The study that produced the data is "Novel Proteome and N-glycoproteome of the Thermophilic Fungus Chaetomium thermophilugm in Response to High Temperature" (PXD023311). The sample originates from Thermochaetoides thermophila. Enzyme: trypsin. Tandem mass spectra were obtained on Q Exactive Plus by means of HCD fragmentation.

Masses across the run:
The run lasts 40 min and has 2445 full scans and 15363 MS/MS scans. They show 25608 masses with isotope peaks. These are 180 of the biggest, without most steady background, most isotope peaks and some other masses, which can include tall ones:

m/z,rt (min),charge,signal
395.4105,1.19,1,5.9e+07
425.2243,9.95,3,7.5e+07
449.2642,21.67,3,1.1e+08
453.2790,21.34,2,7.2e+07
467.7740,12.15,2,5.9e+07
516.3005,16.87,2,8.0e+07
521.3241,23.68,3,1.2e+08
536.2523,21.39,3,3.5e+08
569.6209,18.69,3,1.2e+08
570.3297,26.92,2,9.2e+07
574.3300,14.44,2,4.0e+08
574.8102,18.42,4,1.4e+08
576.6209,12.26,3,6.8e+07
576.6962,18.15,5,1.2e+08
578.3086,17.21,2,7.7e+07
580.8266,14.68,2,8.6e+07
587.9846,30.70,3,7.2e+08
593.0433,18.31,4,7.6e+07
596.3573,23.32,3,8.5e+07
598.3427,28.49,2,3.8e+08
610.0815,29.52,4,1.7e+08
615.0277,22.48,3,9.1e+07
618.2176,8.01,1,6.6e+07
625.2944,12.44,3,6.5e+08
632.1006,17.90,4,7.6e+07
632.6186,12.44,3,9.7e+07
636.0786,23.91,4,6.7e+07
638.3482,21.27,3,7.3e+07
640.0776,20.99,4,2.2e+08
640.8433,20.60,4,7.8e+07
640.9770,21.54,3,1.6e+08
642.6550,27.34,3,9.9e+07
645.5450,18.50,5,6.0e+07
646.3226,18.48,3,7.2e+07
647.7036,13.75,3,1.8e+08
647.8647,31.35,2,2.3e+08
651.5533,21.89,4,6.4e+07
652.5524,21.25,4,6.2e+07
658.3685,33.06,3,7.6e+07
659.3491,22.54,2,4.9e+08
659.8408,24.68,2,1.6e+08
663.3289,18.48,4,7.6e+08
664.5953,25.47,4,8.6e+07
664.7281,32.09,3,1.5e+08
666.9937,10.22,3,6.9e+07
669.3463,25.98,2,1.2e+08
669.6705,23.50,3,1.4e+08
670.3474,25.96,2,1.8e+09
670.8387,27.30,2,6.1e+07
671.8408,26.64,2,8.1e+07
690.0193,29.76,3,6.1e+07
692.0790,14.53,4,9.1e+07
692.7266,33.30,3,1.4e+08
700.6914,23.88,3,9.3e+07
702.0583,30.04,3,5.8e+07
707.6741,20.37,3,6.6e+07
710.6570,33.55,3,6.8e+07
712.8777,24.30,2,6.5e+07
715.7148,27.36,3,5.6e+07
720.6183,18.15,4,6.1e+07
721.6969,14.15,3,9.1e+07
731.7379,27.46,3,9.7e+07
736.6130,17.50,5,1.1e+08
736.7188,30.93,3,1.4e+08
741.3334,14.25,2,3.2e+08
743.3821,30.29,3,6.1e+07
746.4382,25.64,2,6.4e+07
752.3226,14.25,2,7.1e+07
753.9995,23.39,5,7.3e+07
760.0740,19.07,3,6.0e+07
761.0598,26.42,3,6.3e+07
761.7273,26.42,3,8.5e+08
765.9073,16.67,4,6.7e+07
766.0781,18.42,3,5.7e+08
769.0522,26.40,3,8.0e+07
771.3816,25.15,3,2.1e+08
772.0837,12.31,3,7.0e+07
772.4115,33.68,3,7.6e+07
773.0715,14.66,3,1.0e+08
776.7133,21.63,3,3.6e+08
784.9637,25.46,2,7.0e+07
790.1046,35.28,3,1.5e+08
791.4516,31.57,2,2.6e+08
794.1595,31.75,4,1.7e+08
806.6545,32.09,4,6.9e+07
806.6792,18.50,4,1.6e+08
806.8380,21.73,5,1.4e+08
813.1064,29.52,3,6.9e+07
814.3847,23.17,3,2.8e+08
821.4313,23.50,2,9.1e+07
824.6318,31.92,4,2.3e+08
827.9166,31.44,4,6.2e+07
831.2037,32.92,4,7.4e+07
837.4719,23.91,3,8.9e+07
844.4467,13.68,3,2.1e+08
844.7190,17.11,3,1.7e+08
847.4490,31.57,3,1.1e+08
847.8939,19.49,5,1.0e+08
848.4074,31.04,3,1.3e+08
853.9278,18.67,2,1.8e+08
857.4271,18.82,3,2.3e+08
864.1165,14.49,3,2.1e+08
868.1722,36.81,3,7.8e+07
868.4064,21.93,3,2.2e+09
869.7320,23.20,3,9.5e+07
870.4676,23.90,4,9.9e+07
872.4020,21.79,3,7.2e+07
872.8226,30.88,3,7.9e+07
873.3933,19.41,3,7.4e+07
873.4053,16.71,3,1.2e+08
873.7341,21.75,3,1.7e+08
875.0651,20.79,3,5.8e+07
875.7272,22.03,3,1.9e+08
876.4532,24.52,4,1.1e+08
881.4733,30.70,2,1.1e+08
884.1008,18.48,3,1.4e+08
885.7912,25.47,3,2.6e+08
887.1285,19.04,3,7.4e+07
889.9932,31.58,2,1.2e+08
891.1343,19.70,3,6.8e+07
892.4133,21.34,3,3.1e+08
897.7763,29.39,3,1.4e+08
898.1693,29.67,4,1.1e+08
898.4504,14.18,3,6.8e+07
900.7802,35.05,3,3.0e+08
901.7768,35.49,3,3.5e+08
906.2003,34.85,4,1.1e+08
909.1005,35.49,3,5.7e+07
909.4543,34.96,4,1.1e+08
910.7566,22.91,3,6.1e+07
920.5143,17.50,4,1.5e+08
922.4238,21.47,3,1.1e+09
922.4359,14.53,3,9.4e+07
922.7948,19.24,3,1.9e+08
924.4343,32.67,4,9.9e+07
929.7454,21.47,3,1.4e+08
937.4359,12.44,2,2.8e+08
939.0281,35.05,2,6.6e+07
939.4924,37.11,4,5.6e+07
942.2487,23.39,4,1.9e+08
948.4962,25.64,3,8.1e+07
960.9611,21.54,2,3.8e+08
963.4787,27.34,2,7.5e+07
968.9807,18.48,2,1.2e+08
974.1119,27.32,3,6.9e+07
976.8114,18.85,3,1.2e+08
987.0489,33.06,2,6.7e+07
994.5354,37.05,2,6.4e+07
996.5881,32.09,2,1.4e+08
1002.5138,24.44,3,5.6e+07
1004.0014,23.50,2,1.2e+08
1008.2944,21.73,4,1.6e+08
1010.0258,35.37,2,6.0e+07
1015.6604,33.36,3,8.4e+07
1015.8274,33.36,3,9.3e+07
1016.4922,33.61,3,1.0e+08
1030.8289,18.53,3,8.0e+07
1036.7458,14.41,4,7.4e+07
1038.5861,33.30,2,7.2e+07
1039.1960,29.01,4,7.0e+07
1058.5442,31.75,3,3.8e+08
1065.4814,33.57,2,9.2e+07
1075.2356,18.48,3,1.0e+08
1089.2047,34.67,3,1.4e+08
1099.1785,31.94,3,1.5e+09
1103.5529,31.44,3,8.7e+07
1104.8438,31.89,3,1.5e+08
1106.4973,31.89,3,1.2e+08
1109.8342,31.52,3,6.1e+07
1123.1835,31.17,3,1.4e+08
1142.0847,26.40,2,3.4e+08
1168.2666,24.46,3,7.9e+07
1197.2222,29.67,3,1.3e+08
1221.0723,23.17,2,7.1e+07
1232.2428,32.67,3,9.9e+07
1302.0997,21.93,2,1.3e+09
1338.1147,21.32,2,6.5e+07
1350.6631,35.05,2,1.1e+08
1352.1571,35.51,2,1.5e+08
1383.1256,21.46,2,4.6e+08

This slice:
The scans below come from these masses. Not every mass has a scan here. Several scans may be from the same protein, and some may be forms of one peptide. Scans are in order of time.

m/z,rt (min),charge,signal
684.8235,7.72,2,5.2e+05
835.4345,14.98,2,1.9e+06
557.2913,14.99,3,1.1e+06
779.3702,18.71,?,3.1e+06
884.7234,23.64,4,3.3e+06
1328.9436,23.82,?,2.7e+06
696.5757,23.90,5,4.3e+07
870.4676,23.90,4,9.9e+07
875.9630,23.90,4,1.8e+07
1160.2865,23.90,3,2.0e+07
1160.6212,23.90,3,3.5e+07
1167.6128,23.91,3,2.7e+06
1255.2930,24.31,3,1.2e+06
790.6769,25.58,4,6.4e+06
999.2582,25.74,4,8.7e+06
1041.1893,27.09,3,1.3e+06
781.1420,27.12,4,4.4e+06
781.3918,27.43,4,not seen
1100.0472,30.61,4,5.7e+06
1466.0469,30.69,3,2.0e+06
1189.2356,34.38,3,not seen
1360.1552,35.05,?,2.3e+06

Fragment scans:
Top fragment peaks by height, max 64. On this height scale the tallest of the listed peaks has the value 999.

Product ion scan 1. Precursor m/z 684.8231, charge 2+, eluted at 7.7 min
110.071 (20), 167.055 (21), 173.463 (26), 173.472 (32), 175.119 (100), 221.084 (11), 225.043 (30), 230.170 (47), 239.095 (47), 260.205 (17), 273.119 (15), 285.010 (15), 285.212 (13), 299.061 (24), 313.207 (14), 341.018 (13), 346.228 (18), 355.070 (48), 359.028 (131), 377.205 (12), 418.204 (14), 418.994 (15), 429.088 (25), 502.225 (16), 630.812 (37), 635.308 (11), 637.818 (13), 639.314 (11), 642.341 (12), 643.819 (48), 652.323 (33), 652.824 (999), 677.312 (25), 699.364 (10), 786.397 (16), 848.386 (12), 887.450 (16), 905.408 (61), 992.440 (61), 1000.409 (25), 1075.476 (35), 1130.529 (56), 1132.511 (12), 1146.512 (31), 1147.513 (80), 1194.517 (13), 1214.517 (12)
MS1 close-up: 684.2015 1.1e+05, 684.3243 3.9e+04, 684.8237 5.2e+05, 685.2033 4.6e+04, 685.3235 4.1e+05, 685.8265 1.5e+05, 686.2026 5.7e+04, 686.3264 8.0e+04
Interpreted peaks: 175.12 -> y1+, 230.17 -> cleaved tag, 273.12 -> y2-NH3+, 377.21 -> b1+, 418.20 -> y4+, 502.23 -> y5-NH3+, 635.31 -> b5+, 642.34 -> b6-CH4SO+, 652.82 -> p-CH4SO++, 699.36 -> b7-CH4SO+, 786.40 -> b8-CH4SO+, 848.39 -> y10+, 905.41 -> y11+, 992.44 -> y12+, 1130.53 -> b12-CH4SO+, 1194.52 -> b12+
Top hit: (+229.16)-M(+15.99)SGGGAGSTGADR (prob. 90%)

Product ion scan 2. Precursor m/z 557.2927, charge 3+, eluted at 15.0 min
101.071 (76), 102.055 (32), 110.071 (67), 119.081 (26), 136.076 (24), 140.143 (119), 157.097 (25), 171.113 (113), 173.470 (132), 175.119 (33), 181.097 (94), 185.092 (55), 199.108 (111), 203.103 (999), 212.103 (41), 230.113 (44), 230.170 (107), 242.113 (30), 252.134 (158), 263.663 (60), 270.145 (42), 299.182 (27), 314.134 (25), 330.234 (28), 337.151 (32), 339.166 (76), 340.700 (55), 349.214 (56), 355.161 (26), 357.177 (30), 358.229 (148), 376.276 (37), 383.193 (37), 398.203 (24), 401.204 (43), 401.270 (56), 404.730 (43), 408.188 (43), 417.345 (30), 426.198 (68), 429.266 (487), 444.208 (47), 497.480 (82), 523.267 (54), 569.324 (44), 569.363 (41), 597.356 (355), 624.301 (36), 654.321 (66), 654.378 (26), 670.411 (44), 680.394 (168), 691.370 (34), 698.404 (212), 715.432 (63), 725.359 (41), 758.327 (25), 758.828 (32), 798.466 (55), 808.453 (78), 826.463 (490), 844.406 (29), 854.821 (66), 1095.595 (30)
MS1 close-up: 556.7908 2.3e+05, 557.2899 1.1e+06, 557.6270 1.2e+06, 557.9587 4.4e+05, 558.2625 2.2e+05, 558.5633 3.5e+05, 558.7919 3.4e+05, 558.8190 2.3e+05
Interpreted peaks: 101.07 -> imm Q, 171.11 -> internal PT-CO, 181.10 -> internal PT-H2O, 185.09 -> y2-H2O+, 199.11 -> internal PT, 203.10 -> y2+, 212.10 -> internal TQ-H2O, 230.11 -> internal TQ, 230.17 -> cleaved tag, 252.13 -> internal PAT-H2O, 270.15 -> internal PAT, 330.23 -> a1+, 357.18 -> internal PTAS, 358.23 -> b1+, 383.19 -> y4-H2O+, 398.20 -> internal PATQ, 401.20 -> y4+, 401.27 -> a2+, 429.27 -> b2+, 444.21 -> internal PTASS, 569.36 -> a4+, 597.36 -> b4+, 670.41 -> a5+, 680.39 -> b5-H2O+, 698.40 -> b5+, 798.47 -> a6+, 808.45 -> b6-H2O+, 826.46 -> b6+, 844.41 -> y9+, 1095.60 -> b9+
Top hit: (+229.16)-QAPATQPTASSPTPS (prob. 99%)

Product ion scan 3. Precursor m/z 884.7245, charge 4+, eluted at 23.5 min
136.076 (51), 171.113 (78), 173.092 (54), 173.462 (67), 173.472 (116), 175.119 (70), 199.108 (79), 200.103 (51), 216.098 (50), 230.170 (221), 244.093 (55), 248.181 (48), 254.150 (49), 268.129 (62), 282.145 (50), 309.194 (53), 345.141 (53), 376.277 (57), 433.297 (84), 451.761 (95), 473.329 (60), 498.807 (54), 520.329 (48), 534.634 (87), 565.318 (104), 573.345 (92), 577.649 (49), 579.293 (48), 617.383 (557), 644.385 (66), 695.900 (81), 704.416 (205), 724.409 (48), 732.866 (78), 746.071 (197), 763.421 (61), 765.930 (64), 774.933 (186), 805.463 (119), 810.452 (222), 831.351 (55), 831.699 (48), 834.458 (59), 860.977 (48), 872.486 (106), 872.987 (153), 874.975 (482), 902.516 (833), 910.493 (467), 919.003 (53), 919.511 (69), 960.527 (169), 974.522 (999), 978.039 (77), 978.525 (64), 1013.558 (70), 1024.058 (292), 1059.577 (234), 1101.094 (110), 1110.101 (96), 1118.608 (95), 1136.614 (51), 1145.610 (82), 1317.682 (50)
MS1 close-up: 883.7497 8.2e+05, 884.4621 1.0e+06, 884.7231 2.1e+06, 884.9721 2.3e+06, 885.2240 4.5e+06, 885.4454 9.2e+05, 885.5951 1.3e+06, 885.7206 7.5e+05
Interpreted peaks: no ion series assigned
Top hit: unidentified

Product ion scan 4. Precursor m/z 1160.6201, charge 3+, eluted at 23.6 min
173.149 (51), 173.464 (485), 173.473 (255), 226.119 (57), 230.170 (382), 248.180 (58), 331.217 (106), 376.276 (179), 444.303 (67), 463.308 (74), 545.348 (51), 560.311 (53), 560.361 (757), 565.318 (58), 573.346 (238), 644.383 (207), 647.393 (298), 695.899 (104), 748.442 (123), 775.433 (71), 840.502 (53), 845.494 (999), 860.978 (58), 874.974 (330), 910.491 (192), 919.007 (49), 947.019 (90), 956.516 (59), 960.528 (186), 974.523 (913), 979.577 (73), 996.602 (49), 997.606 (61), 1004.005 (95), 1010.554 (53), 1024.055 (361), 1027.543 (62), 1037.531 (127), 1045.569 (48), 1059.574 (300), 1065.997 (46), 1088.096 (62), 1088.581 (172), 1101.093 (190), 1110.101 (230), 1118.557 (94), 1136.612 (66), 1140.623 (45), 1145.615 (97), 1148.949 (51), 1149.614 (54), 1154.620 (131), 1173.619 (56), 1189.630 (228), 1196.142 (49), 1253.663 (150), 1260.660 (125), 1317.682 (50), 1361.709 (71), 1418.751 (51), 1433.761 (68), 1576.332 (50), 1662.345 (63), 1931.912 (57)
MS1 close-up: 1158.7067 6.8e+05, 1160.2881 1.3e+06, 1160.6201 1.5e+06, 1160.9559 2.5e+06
Interpreted peaks: 230.17 -> cleaved tag, 331.22 -> b1+, 376.28 -> y1+, 444.30 -> b2+, 463.31 -> y2+, 545.35 -> a3+, 560.36 -> y3+, 573.35 -> b3+, 644.38 -> b4+, 647.39 -> y4+, 695.90 -> b11++, 748.44 -> y5+, 840.50 -> b6+, 845.49 -> y6+, 874.97 -> b15++, 910.49 -> b16++, 979.58 -> b7-NH3+, 996.60 -> b7+, 997.61 -> b7+ 13C, 1024.06 -> b18++, 1059.57 -> b19++, 1088.58 -> y8+, 1101.09 -> b20-H2O++, 1110.10 -> b20++, 1136.61 -> b21-H2O++, 1145.62 -> b21++, 1154.62 -> p-NH3+++, 1189.63 -> y9+, 1196.14 -> b22++, 1260.66 -> y10+, 1317.68 -> b24++, 1361.71 -> y11+
Top hit: (+229.16)-TLEAPVRPPAEGTAEAQVATATNEPTSPSK(+229.16) at M+1 (prob. 99%)

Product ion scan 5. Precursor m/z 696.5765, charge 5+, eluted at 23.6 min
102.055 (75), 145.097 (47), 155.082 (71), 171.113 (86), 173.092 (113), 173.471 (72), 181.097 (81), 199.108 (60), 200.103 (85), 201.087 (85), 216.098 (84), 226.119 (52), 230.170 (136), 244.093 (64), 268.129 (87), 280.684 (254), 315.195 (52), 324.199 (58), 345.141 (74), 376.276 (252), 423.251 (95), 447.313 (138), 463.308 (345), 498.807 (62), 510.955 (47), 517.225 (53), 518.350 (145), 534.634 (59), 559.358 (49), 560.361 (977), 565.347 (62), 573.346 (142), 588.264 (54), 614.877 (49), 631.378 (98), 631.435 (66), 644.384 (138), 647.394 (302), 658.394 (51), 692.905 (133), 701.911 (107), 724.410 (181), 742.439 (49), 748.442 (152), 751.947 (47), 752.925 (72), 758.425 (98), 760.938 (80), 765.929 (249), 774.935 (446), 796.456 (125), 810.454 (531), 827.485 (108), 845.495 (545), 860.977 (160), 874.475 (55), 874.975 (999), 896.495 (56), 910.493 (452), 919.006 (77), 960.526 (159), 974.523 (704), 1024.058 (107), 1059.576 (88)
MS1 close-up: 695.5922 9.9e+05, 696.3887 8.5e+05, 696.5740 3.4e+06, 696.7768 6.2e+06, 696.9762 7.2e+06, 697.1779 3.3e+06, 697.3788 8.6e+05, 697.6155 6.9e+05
Interpreted peaks: 102.06 -> imm E, 145.10 -> internal TA-CO, 155.08 -> internal TA-H2O, 171.11 -> internal VA, 173.09 -> internal TA, 181.10 -> internal PT-H2O, 199.11 -> internal PT, 200.10 -> internal AQ, 201.09 -> internal EA, 216.10 -> internal TN, 230.17 -> cleaved tag, 244.09 -> internal NE, 280.68 -> y3++, 315.20 -> y4-H2O++, 324.20 -> y4++, 345.14 -> internal TNE, 376.28 -> y1+, 423.25 -> y6++, 463.31 -> y2+, 498.81 -> b7++, 560.36 -> y3+, 573.35 -> b3+, 631.38 -> b10++, 644.38 -> b4+, 647.39 -> y4+, 724.41 -> b12++, 748.44 -> y5+, 765.93 -> b13-H2O++, 774.94 -> b13++, 810.45 -> b14++, 827.49 -> y6-H2O+, 845.50 -> y6+, 874.98 -> b15++, 910.49 -> b16++, 1024.06 -> b18++, 1059.58 -> b19++
Top hit: (+229.16)-TLEAPVRPPAEGTAEAQVATATNEPTSPSK(+229.16) (prob. 98%)

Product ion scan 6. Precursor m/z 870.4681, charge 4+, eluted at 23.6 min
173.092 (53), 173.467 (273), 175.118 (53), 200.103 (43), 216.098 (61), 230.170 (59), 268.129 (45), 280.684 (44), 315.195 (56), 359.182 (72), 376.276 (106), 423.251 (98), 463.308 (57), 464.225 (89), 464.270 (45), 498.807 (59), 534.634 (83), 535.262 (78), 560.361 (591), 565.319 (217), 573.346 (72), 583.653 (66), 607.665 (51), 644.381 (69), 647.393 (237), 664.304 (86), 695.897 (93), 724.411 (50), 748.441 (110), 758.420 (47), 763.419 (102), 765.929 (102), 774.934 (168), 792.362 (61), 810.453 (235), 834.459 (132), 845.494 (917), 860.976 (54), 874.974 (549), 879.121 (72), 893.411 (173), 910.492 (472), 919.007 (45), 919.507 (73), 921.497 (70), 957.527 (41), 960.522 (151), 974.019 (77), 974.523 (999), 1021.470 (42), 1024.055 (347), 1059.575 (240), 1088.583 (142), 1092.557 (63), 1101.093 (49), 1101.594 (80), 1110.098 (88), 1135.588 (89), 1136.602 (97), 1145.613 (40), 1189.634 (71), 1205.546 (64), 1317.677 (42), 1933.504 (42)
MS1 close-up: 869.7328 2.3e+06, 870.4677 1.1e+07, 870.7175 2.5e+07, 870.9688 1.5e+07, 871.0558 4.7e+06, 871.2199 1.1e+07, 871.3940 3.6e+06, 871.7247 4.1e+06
The same neutral mass as scan 5, at another charge and at about the same time. Recurring here: scan 5's y1+, y2+, y3+, y3++, y4+, y5+, y6+ and y6++.
Interpreted peaks: 173.09 -> internal TA, 200.10 -> internal AQ, 216.10 -> internal TN, 230.17 -> cleaved tag, 280.68 -> y3++, 315.20 -> y4-H2O++, 376.28 -> y1+, 423.25 -> y6++, 463.31 -> y2+, 498.81 -> b7++, 560.36 -> y3+, 573.35 -> b3+, 644.38 -> b4+, 647.39 -> y4+, 695.90 -> b11++, 724.41 -> b12++, 748.44 -> y5+, 765.93 -> b13-H2O++, 774.93 -> b13++, 810.45 -> b14++, 845.49 -> y6+, 874.97 -> b15++, 910.49 -> b16++, 1024.06 -> b18++, 1059.58 -> b19++, 1088.58 -> y8+, 1101.09 -> b20-H2O++, 1101.59 -> b20-NH3++, 1110.10 -> b20++, 1136.60 -> b21-H2O++, 1145.61 -> b21++, 1189.63 -> y9+, 1317.68 -> b24++
Top hit: (+229.16)-TLEAPVRPPAEGTAEAQVATATNEPTSPSK(+229.16) (prob. 98%)

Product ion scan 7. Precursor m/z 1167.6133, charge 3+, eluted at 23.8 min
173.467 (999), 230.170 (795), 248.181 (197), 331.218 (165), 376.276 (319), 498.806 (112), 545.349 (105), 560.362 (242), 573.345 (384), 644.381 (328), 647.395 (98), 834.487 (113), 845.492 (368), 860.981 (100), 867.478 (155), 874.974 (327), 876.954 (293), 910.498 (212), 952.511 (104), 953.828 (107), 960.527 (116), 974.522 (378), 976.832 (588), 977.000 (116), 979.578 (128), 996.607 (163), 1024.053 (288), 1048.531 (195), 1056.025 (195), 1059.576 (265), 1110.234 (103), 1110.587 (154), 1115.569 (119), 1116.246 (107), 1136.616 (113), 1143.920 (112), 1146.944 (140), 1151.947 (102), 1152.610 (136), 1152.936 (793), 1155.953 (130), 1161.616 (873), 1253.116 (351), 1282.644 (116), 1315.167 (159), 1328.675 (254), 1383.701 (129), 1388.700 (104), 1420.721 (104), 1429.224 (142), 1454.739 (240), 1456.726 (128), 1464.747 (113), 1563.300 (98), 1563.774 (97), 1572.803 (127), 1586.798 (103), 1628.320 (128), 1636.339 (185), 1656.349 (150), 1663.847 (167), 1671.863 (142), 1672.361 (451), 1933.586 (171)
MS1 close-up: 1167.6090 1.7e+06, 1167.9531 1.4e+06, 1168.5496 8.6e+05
Relative to scan 5, the neutral mass is about 21.97 Da heavier. Recurring here: that scan's b15++, b16++, b18++, b19++, y1+, y3+, y4+ and y6+.
Interpreted peaks: 230.17 -> cleaved tag, 331.22 -> b1+, 376.28 -> y1+, 498.81 -> b7++, 545.35 -> a3+, 560.36 -> y3+, 573.35 -> b3+, 644.38 -> b4+, 647.40 -> y4+, 845.49 -> y6+, 874.97 -> b15++, 876.95 -> y15++, 910.50 -> b16++, 974.52 -> b17++, 976.83 -> y27+++, 977.00 -> y17++, 979.58 -> b7-NH3+, 996.61 -> b7+, 1024.05 -> b18++, 1056.03 -> y19++, 1059.58 -> b19++, 1136.62 -> b21-H2O++, 1161.62 -> p-H2O+++, 1253.12 -> y23++, 1282.64 -> y10+, 1328.68 -> b24++, 1383.70 -> y11+, 1420.72 -> y26-NH3++, 1429.22 -> y26++, 1454.74 -> y12+, 1464.75 -> y27++, 1563.30 -> b29++, 1663.85 -> y14-H2O+
Top hit: (+229.16)-TLEAPVRPPAEGTAEAQVATATNEPTSPSK(+229.16) + a sodium ion in place of a proton (+21.982 Da) (site open) (prob. 90%)

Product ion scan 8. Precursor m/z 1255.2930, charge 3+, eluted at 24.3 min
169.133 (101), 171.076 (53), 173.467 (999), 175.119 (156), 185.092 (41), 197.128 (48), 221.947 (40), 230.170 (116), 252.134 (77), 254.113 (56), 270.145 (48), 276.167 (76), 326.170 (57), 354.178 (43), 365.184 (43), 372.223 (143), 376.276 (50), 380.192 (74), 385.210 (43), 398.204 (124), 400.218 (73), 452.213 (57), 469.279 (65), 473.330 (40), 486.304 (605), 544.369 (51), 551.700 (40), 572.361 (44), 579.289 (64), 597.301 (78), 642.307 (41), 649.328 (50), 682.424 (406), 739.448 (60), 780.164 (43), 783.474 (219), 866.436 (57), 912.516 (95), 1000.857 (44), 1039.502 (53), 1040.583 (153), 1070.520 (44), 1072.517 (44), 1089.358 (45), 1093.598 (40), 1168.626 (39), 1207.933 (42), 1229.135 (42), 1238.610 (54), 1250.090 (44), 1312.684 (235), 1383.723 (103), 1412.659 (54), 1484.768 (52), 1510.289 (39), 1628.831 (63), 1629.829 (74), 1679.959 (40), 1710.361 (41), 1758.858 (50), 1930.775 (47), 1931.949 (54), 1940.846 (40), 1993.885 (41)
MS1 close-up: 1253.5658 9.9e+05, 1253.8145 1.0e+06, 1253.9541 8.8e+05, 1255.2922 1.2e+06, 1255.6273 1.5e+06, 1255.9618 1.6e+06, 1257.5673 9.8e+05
Interpreted peaks: 169.13 -> internal PV-CO, 175.12 -> y1+, 185.09 -> internal SP, 197.13 -> internal PV, 252.13 -> internal PAT-H2O, 270.15 -> internal PAT, 276.17 -> y2+, 326.17 -> internal PVE, 372.22 -> y3-NH3+, 385.21 -> internal PSSI, 398.20 -> internal PATQ, 452.21 -> b5-NH3+, 469.28 -> y4-NH3+, 486.30 -> y4+, 579.29 -> b6-H2O+, 597.30 -> b6+, 682.42 -> y6+, 783.47 -> y7+, 866.44 -> b9+, 912.52 -> y8+, 1040.58 -> y9+, 1168.63 -> y10+, 1238.61 -> b13+, 1312.68 -> y12+, 1383.72 -> y13+, 1484.77 -> y14+, 1628.83 -> y16+, 1629.83 -> y16+ 13C
Top hit: QAPATQPTASSPTPSSITSPVEGSTAGSQQETPVPLTR (prob. 90%)

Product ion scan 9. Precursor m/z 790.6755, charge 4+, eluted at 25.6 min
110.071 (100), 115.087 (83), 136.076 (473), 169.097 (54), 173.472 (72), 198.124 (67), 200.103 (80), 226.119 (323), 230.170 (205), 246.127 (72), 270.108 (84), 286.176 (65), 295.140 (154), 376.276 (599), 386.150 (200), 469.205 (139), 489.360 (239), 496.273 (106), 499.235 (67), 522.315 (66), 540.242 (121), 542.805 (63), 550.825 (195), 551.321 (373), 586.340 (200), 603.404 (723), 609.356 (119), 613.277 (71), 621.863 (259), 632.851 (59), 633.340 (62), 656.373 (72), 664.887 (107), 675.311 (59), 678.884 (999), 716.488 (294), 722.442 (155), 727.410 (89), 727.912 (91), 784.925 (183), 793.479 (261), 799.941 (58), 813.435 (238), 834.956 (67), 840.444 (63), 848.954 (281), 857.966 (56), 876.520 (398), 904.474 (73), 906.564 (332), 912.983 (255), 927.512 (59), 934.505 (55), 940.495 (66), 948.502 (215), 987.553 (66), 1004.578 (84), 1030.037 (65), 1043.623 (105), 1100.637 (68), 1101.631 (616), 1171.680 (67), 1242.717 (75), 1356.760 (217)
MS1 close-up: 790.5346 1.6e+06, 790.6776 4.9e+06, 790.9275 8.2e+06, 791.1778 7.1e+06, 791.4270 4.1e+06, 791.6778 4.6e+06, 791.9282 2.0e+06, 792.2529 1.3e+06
Interpreted peaks: 110.07 -> imm H, 136.08 -> imm Y, 198.12 -> internal PQ-CO, 200.10 -> internal AQ, 226.12 -> internal PQ, 230.17 -> cleaved tag, 270.11 -> internal PN(+0.98)G, 376.28 -> y1+, 386.15 -> internal PQC(+57.02), 469.21 -> internal PN(+0.98)GAQ, 489.36 -> y2+, 496.27 -> b2+, 499.24 -> internal PQC(+57.02)I, 522.32 -> b7++, 540.24 -> internal PN(+0.98)GAQA, 542.81 -> y7-NH3++, 550.83 -> b8++, 551.32 -> y7++, 586.34 -> b9++, 603.40 -> y3+, 609.36 -> b3+, 613.28 -> internal PQC(+57.02)IN, 621.86 -> b10++, 632.85 -> y8++, 678.88 -> b11++, 716.49 -> y4+, 722.44 -> b4+, 727.41 -> b12++, 727.91 -> b12++ 13C, 784.93 -> b13++, 793.48 -> b5+, 813.44 -> b14++, 840.44 -> b15-NH3++, 848.95 -> b15++, 876.52 -> y5+, 904.47 -> b16-NH3++, 906.56 -> b6+, 912.98 -> b16++, 948.50 -> b17++, 987.55 -> y6-NH3+, 1004.58 -> y6+, 1030.04 -> b18++, 1043.62 -> b7+, 1100.64 -> b8+, 1101.63 -> y7+, 1171.68 -> b9+, 1242.72 -> b10+, 1356.76 -> b11+
Top hit: (+229.16)-HEIIALHGAANPN(+0.98)GAQAYPQC(+57.02)INIK(+229.16) (prob. 98%)

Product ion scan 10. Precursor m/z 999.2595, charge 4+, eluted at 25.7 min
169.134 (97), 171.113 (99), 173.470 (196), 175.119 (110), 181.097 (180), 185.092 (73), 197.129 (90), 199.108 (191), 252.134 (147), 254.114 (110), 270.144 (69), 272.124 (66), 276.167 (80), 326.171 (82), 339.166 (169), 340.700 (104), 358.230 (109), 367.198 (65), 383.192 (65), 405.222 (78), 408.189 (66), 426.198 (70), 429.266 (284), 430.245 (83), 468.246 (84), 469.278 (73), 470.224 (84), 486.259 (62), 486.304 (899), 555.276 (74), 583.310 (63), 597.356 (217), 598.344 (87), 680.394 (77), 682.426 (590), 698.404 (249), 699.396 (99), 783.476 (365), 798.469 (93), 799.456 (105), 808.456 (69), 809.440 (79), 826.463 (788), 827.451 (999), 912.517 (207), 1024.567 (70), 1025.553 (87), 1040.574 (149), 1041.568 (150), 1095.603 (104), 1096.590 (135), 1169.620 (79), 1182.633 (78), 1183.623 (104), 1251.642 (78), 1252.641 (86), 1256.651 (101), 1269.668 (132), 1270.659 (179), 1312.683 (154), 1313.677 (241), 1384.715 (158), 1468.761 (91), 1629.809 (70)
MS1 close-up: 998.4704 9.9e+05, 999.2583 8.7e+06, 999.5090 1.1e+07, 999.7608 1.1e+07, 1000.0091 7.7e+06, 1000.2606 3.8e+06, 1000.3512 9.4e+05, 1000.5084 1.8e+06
Relative to scan 8, this peptide measures about 230.15 Da heavier. Shared peaks include scan 8's y1+, y2+, y4+, y6+, y7+, y8+ and y9+.
Interpreted peaks: 169.13 -> internal PV-CO, 171.11 -> internal PT-CO, 175.12 -> y1+, 181.10 -> internal PT-H2O, 185.09 -> internal SP, 197.13 -> internal PV, 199.11 -> internal PT, 252.13 -> internal PAT-H2O, 254.11 -> internal SSP-H2O, 270.14 -> internal PAT, 272.12 -> internal SSP, 276.17 -> y2+, 326.17 -> internal PVE, 358.23 -> b1+, 383.19 -> internal SPTP, 429.27 -> b2+, 469.28 -> y4-NH3+, 470.22 -> internal PTPSS, 486.26 -> internal PSSIT, 486.30 -> y4+, 583.31 -> internal PTPSSI, 597.36 -> b4+, 680.39 -> b5-H2O+, 682.43 -> y6+, 698.40 -> b5+, 783.48 -> y7+, 798.47 -> a6+, 808.46 -> b6-H2O+, 809.44 -> b6-NH3+, 826.46 -> b6+, 912.52 -> y8+, 1024.57 -> b8+, 1040.57 -> y9+, 1095.60 -> b9+, 1169.62 -> y10+, 1182.63 -> b10+, 1252.64 -> b11-NH3+, 1256.65 -> y11+, 1269.67 -> b11+, 1313.68 -> y12+, 1384.72 -> y13+, 1629.81 -> y16+
Top hit: (+229.16)-QAPATQPTASSPTPSSITSPVEGSTAGSQ(+0.98)QETPVPLTR (prob. 70%); (+229.16)-QAPATQPTASSPTPSSITSPVEGSTAGSQQ(+0.98)ETPVPLTR (prob. 30%)
Same sequence; the site is what is uncertain.

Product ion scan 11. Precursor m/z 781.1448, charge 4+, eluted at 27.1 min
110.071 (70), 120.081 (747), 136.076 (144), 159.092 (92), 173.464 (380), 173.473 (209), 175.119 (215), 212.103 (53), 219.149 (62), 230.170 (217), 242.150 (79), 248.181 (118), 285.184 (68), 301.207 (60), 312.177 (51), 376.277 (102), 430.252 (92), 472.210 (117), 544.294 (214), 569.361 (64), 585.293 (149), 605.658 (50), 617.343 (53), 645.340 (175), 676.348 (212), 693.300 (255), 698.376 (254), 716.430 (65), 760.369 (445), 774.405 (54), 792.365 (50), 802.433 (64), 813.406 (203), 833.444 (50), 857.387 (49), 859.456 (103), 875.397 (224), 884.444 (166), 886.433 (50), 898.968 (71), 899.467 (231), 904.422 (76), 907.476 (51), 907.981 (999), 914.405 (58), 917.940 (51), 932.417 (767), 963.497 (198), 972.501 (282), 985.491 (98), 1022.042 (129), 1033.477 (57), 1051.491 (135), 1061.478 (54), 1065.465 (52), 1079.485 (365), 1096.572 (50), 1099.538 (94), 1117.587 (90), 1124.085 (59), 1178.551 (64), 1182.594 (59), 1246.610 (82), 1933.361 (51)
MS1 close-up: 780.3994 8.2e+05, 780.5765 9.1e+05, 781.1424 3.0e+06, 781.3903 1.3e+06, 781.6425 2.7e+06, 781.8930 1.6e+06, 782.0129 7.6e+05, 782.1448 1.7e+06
Interpreted peaks: 110.07 -> imm H, 120.08 -> imm F, 175.12 -> y1+, 212.10 -> internal PN, 230.17 -> cleaved tag, 301.21 -> b1+, 312.18 -> y2+, 430.25 -> b2+, 472.21 -> y3+, 544.29 -> b3+, 569.36 -> internal PNK(+229.16), 585.29 -> y4+, 605.66 -> y13+++, 617.34 -> a4+, 645.34 -> b4+, 698.38 -> y5+, 716.43 -> internal PNK(+229.16)F, 760.37 -> b5+, 802.43 -> y11++, 813.41 -> y6+, 857.39 -> b6-H2O+, 859.46 -> y12++, 875.40 -> b6+, 884.44 -> y7+, 898.97 -> y13-H2O++, 899.47 -> y13-NH3++, 904.42 -> a7+, 907.98 -> y13++, 914.41 -> b7-H2O+, 932.42 -> b7+, 963.50 -> y14-H2O++, 972.50 -> y14++, 985.49 -> y8+, 1022.04 -> y15++, 1051.49 -> a8+, 1061.48 -> b8-H2O+, 1079.49 -> b8+, 1099.54 -> y9+, 1124.09 -> y17++, 1178.55 -> b9+, 1246.61 -> y10+
Top hit: (+229.16)-AENTDN(+0.98)GFVEPNK(+229.16)FNTADIIC(+57.02)HR (prob. 99%)

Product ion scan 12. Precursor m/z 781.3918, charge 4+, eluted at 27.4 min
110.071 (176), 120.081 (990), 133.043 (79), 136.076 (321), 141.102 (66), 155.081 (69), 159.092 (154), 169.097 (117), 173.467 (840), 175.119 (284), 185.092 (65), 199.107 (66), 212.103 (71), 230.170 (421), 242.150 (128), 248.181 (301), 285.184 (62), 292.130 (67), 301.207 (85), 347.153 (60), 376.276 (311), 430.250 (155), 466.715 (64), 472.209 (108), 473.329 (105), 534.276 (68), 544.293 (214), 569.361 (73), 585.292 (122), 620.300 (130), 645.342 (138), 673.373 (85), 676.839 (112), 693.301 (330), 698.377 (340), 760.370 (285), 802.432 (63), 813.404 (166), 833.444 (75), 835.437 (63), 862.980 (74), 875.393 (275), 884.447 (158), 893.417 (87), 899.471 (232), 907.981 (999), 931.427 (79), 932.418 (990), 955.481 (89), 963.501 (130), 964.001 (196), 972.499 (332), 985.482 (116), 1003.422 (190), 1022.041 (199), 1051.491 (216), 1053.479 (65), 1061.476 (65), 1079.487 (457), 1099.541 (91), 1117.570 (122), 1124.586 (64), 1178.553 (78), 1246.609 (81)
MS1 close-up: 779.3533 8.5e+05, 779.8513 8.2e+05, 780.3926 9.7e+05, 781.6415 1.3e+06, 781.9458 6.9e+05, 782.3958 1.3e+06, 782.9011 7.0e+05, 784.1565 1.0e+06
Interpreted peaks: 110.07 -> imm H, 120.08 -> imm F, 133.04 -> imm C(cam), 175.12 -> y1+, 212.10 -> internal PN, 230.17 -> cleaved tag, 301.21 -> b1+, 430.25 -> b2+, 472.21 -> y3+, 544.29 -> b3+, 569.36 -> internal PNK(+229.16), 585.29 -> y4+, 645.34 -> b4+, 698.38 -> y5+, 760.37 -> b5+, 802.43 -> y11++, 813.40 -> y6+, 875.39 -> b6+, 884.45 -> y7+, 899.47 -> y13-NH3++, 907.98 -> y13++, 932.42 -> b7+, 963.50 -> y14-H2O++, 964.00 -> y14-H2O++ 13C, 972.50 -> y14++, 985.48 -> y8+, 1022.04 -> y15++, 1051.49 -> a8+, 1061.48 -> b8-H2O+, 1079.49 -> b8+, 1099.54 -> y9+, 1178.55 -> b9+, 1246.61 -> y10+
Top hit: (+229.16)-AENTDN(+0.98)GFVEPNK(+229.16)FNTADIIC(+57.02)HR at M+1 (prob. 90%)

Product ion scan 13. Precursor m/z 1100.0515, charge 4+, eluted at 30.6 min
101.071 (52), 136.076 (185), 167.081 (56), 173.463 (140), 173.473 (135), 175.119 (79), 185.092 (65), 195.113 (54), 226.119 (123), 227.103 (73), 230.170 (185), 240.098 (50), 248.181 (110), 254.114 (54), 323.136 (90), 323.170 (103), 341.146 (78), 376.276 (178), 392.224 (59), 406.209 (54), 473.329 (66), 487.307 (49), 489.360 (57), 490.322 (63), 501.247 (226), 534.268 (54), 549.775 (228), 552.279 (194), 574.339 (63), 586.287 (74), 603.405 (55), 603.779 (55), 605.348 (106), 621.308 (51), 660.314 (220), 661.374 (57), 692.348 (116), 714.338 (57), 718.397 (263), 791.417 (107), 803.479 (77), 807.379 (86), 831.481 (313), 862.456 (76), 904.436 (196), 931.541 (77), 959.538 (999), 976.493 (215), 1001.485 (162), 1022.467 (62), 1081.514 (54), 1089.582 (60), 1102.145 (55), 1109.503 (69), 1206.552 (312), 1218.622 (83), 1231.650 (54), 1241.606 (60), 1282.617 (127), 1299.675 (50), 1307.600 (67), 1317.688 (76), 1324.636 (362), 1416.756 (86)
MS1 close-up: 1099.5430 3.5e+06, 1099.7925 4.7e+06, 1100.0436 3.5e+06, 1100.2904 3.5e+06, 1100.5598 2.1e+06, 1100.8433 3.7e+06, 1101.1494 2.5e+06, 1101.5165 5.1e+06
Interpreted peaks: 101.07 -> imm Q, 136.08 -> imm Y, 167.08 -> internal PS-H2O, 175.12 -> y1+, 185.09 -> internal PS, 195.11 -> internal PP, 226.12 -> internal QP, 227.10 -> internal PE, 230.17 -> cleaved tag, 323.17 -> internal PPQ, 487.31 -> b3+, 501.25 -> y8++, 549.78 -> y9++, 552.28 -> internal PPQTQ, 574.34 -> b4+, 586.29 -> internal PSSSVQ, 660.31 -> y5+, 661.37 -> b5+, 718.40 -> b6+, 803.48 -> a7+, 807.38 -> y6+, 831.48 -> b7+, 904.44 -> y7+, 931.54 -> a8+, 959.54 -> b8+, 1001.49 -> y8+, 1081.51 -> y9-NH3+, 1282.62 -> y22++, 1299.68 -> b12-H2O+, 1307.60 -> y11-NH3+, 1317.69 -> b12+, 1324.64 -> y11+, 1416.76 -> b13+
Top hit: (+229.16)-SGLSSGIQPSSSVQQSAPPQTQPSINNYPEPPPFPEMQR at M+3 (prob. 85%)

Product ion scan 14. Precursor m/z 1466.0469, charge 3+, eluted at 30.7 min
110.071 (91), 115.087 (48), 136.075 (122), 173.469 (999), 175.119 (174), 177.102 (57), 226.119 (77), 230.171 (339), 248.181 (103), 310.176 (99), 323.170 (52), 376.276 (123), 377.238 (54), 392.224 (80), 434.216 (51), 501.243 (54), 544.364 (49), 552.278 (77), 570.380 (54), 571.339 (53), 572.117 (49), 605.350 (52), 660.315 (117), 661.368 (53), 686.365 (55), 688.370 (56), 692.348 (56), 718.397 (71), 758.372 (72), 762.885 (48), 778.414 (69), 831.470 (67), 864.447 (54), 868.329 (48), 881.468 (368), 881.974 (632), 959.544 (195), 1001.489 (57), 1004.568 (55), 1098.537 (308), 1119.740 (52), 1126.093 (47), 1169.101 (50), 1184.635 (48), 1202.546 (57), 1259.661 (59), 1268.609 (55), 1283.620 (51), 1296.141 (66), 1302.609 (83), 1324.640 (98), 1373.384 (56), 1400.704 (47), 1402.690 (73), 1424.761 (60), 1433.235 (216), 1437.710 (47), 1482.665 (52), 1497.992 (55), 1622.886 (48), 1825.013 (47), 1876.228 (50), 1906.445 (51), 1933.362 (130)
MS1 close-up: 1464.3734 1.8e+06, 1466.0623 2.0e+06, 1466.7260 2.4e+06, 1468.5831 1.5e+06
Interpreted peaks: 136.08 -> imm Y, 175.12 -> y1+, 230.17 -> cleaved tag, 323.17 -> internal PPQ, 434.22 -> y3+, 501.24 -> y8++, 552.28 -> internal PPQTQ, 660.32 -> y5+, 661.37 -> b5+, 718.40 -> b6+, 831.47 -> b7+, 959.54 -> b8+, 1001.49 -> y8+, 1098.54 -> y9+, 1283.62 -> y22++, 1324.64 -> y11+
Top hit: (+229.16)-SGLSSGIQPSSSVQQSAPPQTQPSIN(+0.98)N(+0.98)YPEPPPFPEMQR (prob. 20%); (+229.16)-SGLSSGIQPSSSVQQSAPPQ(+0.98)TQPSINN(+0.98)YPEPPPFPEMQR (prob. 10%); (+229.16)-SGLSSGIQPSSSVQQSAPPQTQ(+0.98)PSINN(+0.98)YPEPPPFPEMQR (prob. 5%); (+229.16)-SGLSSGIQPSSSVQQSAPPQ(+0.98)TQPSIN(+0.98)NYPEPPPFPEMQR (prob. 5%)
Same sequence; the site is what is uncertain.

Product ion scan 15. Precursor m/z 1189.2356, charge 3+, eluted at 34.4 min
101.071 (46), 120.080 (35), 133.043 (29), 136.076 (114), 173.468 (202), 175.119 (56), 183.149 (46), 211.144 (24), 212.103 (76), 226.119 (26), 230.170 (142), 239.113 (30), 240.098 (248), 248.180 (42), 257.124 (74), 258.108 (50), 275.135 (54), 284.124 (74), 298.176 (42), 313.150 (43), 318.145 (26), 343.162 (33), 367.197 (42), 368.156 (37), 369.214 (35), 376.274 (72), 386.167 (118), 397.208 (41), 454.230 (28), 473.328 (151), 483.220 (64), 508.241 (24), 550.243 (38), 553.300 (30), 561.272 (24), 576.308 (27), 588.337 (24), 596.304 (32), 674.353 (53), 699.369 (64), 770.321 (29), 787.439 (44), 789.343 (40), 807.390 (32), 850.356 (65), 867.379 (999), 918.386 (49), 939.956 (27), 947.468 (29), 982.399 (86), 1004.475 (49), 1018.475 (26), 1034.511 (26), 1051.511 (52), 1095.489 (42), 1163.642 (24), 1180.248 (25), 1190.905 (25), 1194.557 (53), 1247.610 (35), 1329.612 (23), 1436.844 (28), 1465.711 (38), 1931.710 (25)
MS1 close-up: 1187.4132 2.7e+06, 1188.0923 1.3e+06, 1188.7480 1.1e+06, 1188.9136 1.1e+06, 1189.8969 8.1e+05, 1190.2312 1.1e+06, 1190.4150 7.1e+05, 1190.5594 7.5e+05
Interpreted peaks: 101.07 -> imm Q, 133.04 -> imm C(cam), 136.08 -> imm Y, 175.12 -> y1+, 183.15 -> internal PL-CO, 211.14 -> internal PL, 226.12 -> internal QP, 240.10 -> b2-H2O+, 257.12 -> internal QQ, 258.11 -> b2+, 284.12 -> internal PAD, 298.18 -> internal PLS, 318.15 -> internal PGY, 368.16 -> b3-H2O+, 386.17 -> b3+, 397.21 -> internal PADI, 483.22 -> b4+, 550.24 -> y4+, 596.30 -> b5+, 770.32 -> y6+, 850.36 -> y7-NH3+, 867.38 -> y7+, 982.40 -> y8+, 1095.49 -> y9+, 1194.56 -> y10+, 1465.71 -> y13+
Top hit: (+42.01)-SQQPLSSSVQPADIYGGDEVSALVLDPGYC(+57.02)NTR (prob. 90%)

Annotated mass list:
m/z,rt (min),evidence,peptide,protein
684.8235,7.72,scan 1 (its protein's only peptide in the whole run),(+229.16)-M(+15.99)SGGGAGSTGADR,Uncharacterized protein (G0S5R9) (rests on one peptide)
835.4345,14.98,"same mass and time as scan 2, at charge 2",(+229.16)-QAPATQPTASSPTPS,Dihydrolipoamide acetyltransferase component of pyruvate dehydrogenase complex (G0S0D3)
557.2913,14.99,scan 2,(+229.16)-QAPATQPTASSPTPS,Dihydrolipoamide acetyltransferase component of pyruvate dehydrogenase complex (G0S0D3)
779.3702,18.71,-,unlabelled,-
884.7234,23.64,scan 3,unlabelled,-
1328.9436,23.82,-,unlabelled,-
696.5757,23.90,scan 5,(+229.16)-TLEAPVRPPAEGTAEAQVATATNEPTSPSK(+229.16),Dihydrolipoamide acetyltransferase component of pyruvate dehydrogenase complex (G0S0D3)
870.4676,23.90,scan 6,(+229.16)-TLEAPVRPPAEGTAEAQVATATNEPTSPSK(+229.16),Dihydrolipoamide acetyltransferase component of pyruvate dehydrogenase complex (G0S0D3)
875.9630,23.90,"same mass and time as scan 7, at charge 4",(+229.16)-TLEAPVRPPAEGTAEAQVATATNEPTSPSK(+229.16) with a sodium ion in place of a proton (+21.982 Da) (unlocalised),Dihydrolipoamide acetyltransferase component of pyruvate dehydrogenase complex (G0S0D3)
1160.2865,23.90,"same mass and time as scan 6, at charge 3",(+229.16)-TLEAPVRPPAEGTAEAQVATATNEPTSPSK(+229.16),Dihydrolipoamide acetyltransferase component of pyruvate dehydrogenase complex (G0S0D3)
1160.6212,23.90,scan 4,(+229.16)-TLEAPVRPPAEGTAEAQVATATNEPTSPSK(+229.16) at M+1,Dihydrolipoamide acetyltransferase component of pyruvate dehydrogenase complex (G0S0D3)
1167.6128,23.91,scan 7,(+229.16)-TLEAPVRPPAEGTAEAQVATATNEPTSPSK(+229.16) + a sodium ion in place of a proton (+21.982 Da) (site open),Dihydrolipoamide acetyltransferase component of pyruvate dehydrogenase complex (G0S0D3)
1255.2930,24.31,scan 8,QAPATQPTASSPTPSSITSPVEGSTAGSQQETPVPLTR,Dihydrolipoamide acetyltransferase component of pyruvate dehydrogenase complex (G0S0D3)
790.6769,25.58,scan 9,(+229.16)-HEIIALHGAANPN(+0.98)GAQAYPQC(+57.02)INIK(+229.16),lytic cellulose monooxygenase (C4-dehydrogenating) (G0S5P8)
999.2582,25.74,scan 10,(+229.16)-QAPATQPTASSPTPSSITSPVEGSTAGSQ(+0.98)QETPVPLTR (site uncertain),Dihydrolipoamide acetyltransferase component of pyruvate dehydrogenase complex (G0S0D3)
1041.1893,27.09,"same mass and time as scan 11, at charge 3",(+229.16)-AENTDN(+0.98)GFVEPNK(+229.16)FNTADIIC(+57.02)HR,lytic cellulose monooxygenase (C4-dehydrogenating) (G0S5P8)
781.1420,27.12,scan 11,(+229.16)-AENTDN(+0.98)GFVEPNK(+229.16)FNTADIIC(+57.02)HR,lytic cellulose monooxygenase (C4-dehydrogenating) (G0S5P8)
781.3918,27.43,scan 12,(+229.16)-AENTDN(+0.98)GFVEPNK(+229.16)FNTADIIC(+57.02)HR at M+1,lytic cellulose monooxygenase (C4-dehydrogenating) (G0S5P8)
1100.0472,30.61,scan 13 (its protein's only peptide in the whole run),(+229.16)-SGLSSGIQPSSSVQQSAPPQTQPSINNYPEPPPFPEMQR at M+3,Uncharacterized protein (G0S5R9) (rests on one peptide)
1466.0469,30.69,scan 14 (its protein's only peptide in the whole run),(+229.16)-SGLSSGIQPSSSVQQSAPPQTQPSIN(+0.98)N(+0.98)YPEPPPFPEMQR (only a guess),"Uncharacterized protein (G0S5R9), if the peptide is right (rests on one peptide)"
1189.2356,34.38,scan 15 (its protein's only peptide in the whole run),(+42.01)-SQQPLSSSVQPADIYGGDEVSALVLDPGYC(+57.02)NTR,Actin-related protein 4 (G0SBW4) (rests on one peptide)
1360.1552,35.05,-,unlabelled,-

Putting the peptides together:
- Scans 1 and 13: 2 peptides of Uncharacterized protein (CTHT_0033390, G0S5R9, Chaetomium thermophilum). These scans cover residues 183-195 and 466-504 of its 885 residues. Scan 14 may belong here too.
- Scans 2, 4, 5, 6, 7, 8 and 10: 3 peptides of Dihydrolipoamide acetyltransferase component of pyruvate dehydrogenase complex (CTHT_0009610, G0S0D3, Chaetomium thermophilum). These scans cover residues 153-182 and 236-273 of its 512 residues.
- Scans 9, 11 and 12: 2 peptides of lytic cellulose monooxygenase (C4-dehydrogenating) (CTHT_0025030, G0S5P8, Chaetomium thermophilum). These scans cover residues 58-80 and 178-202 of its 346 residues.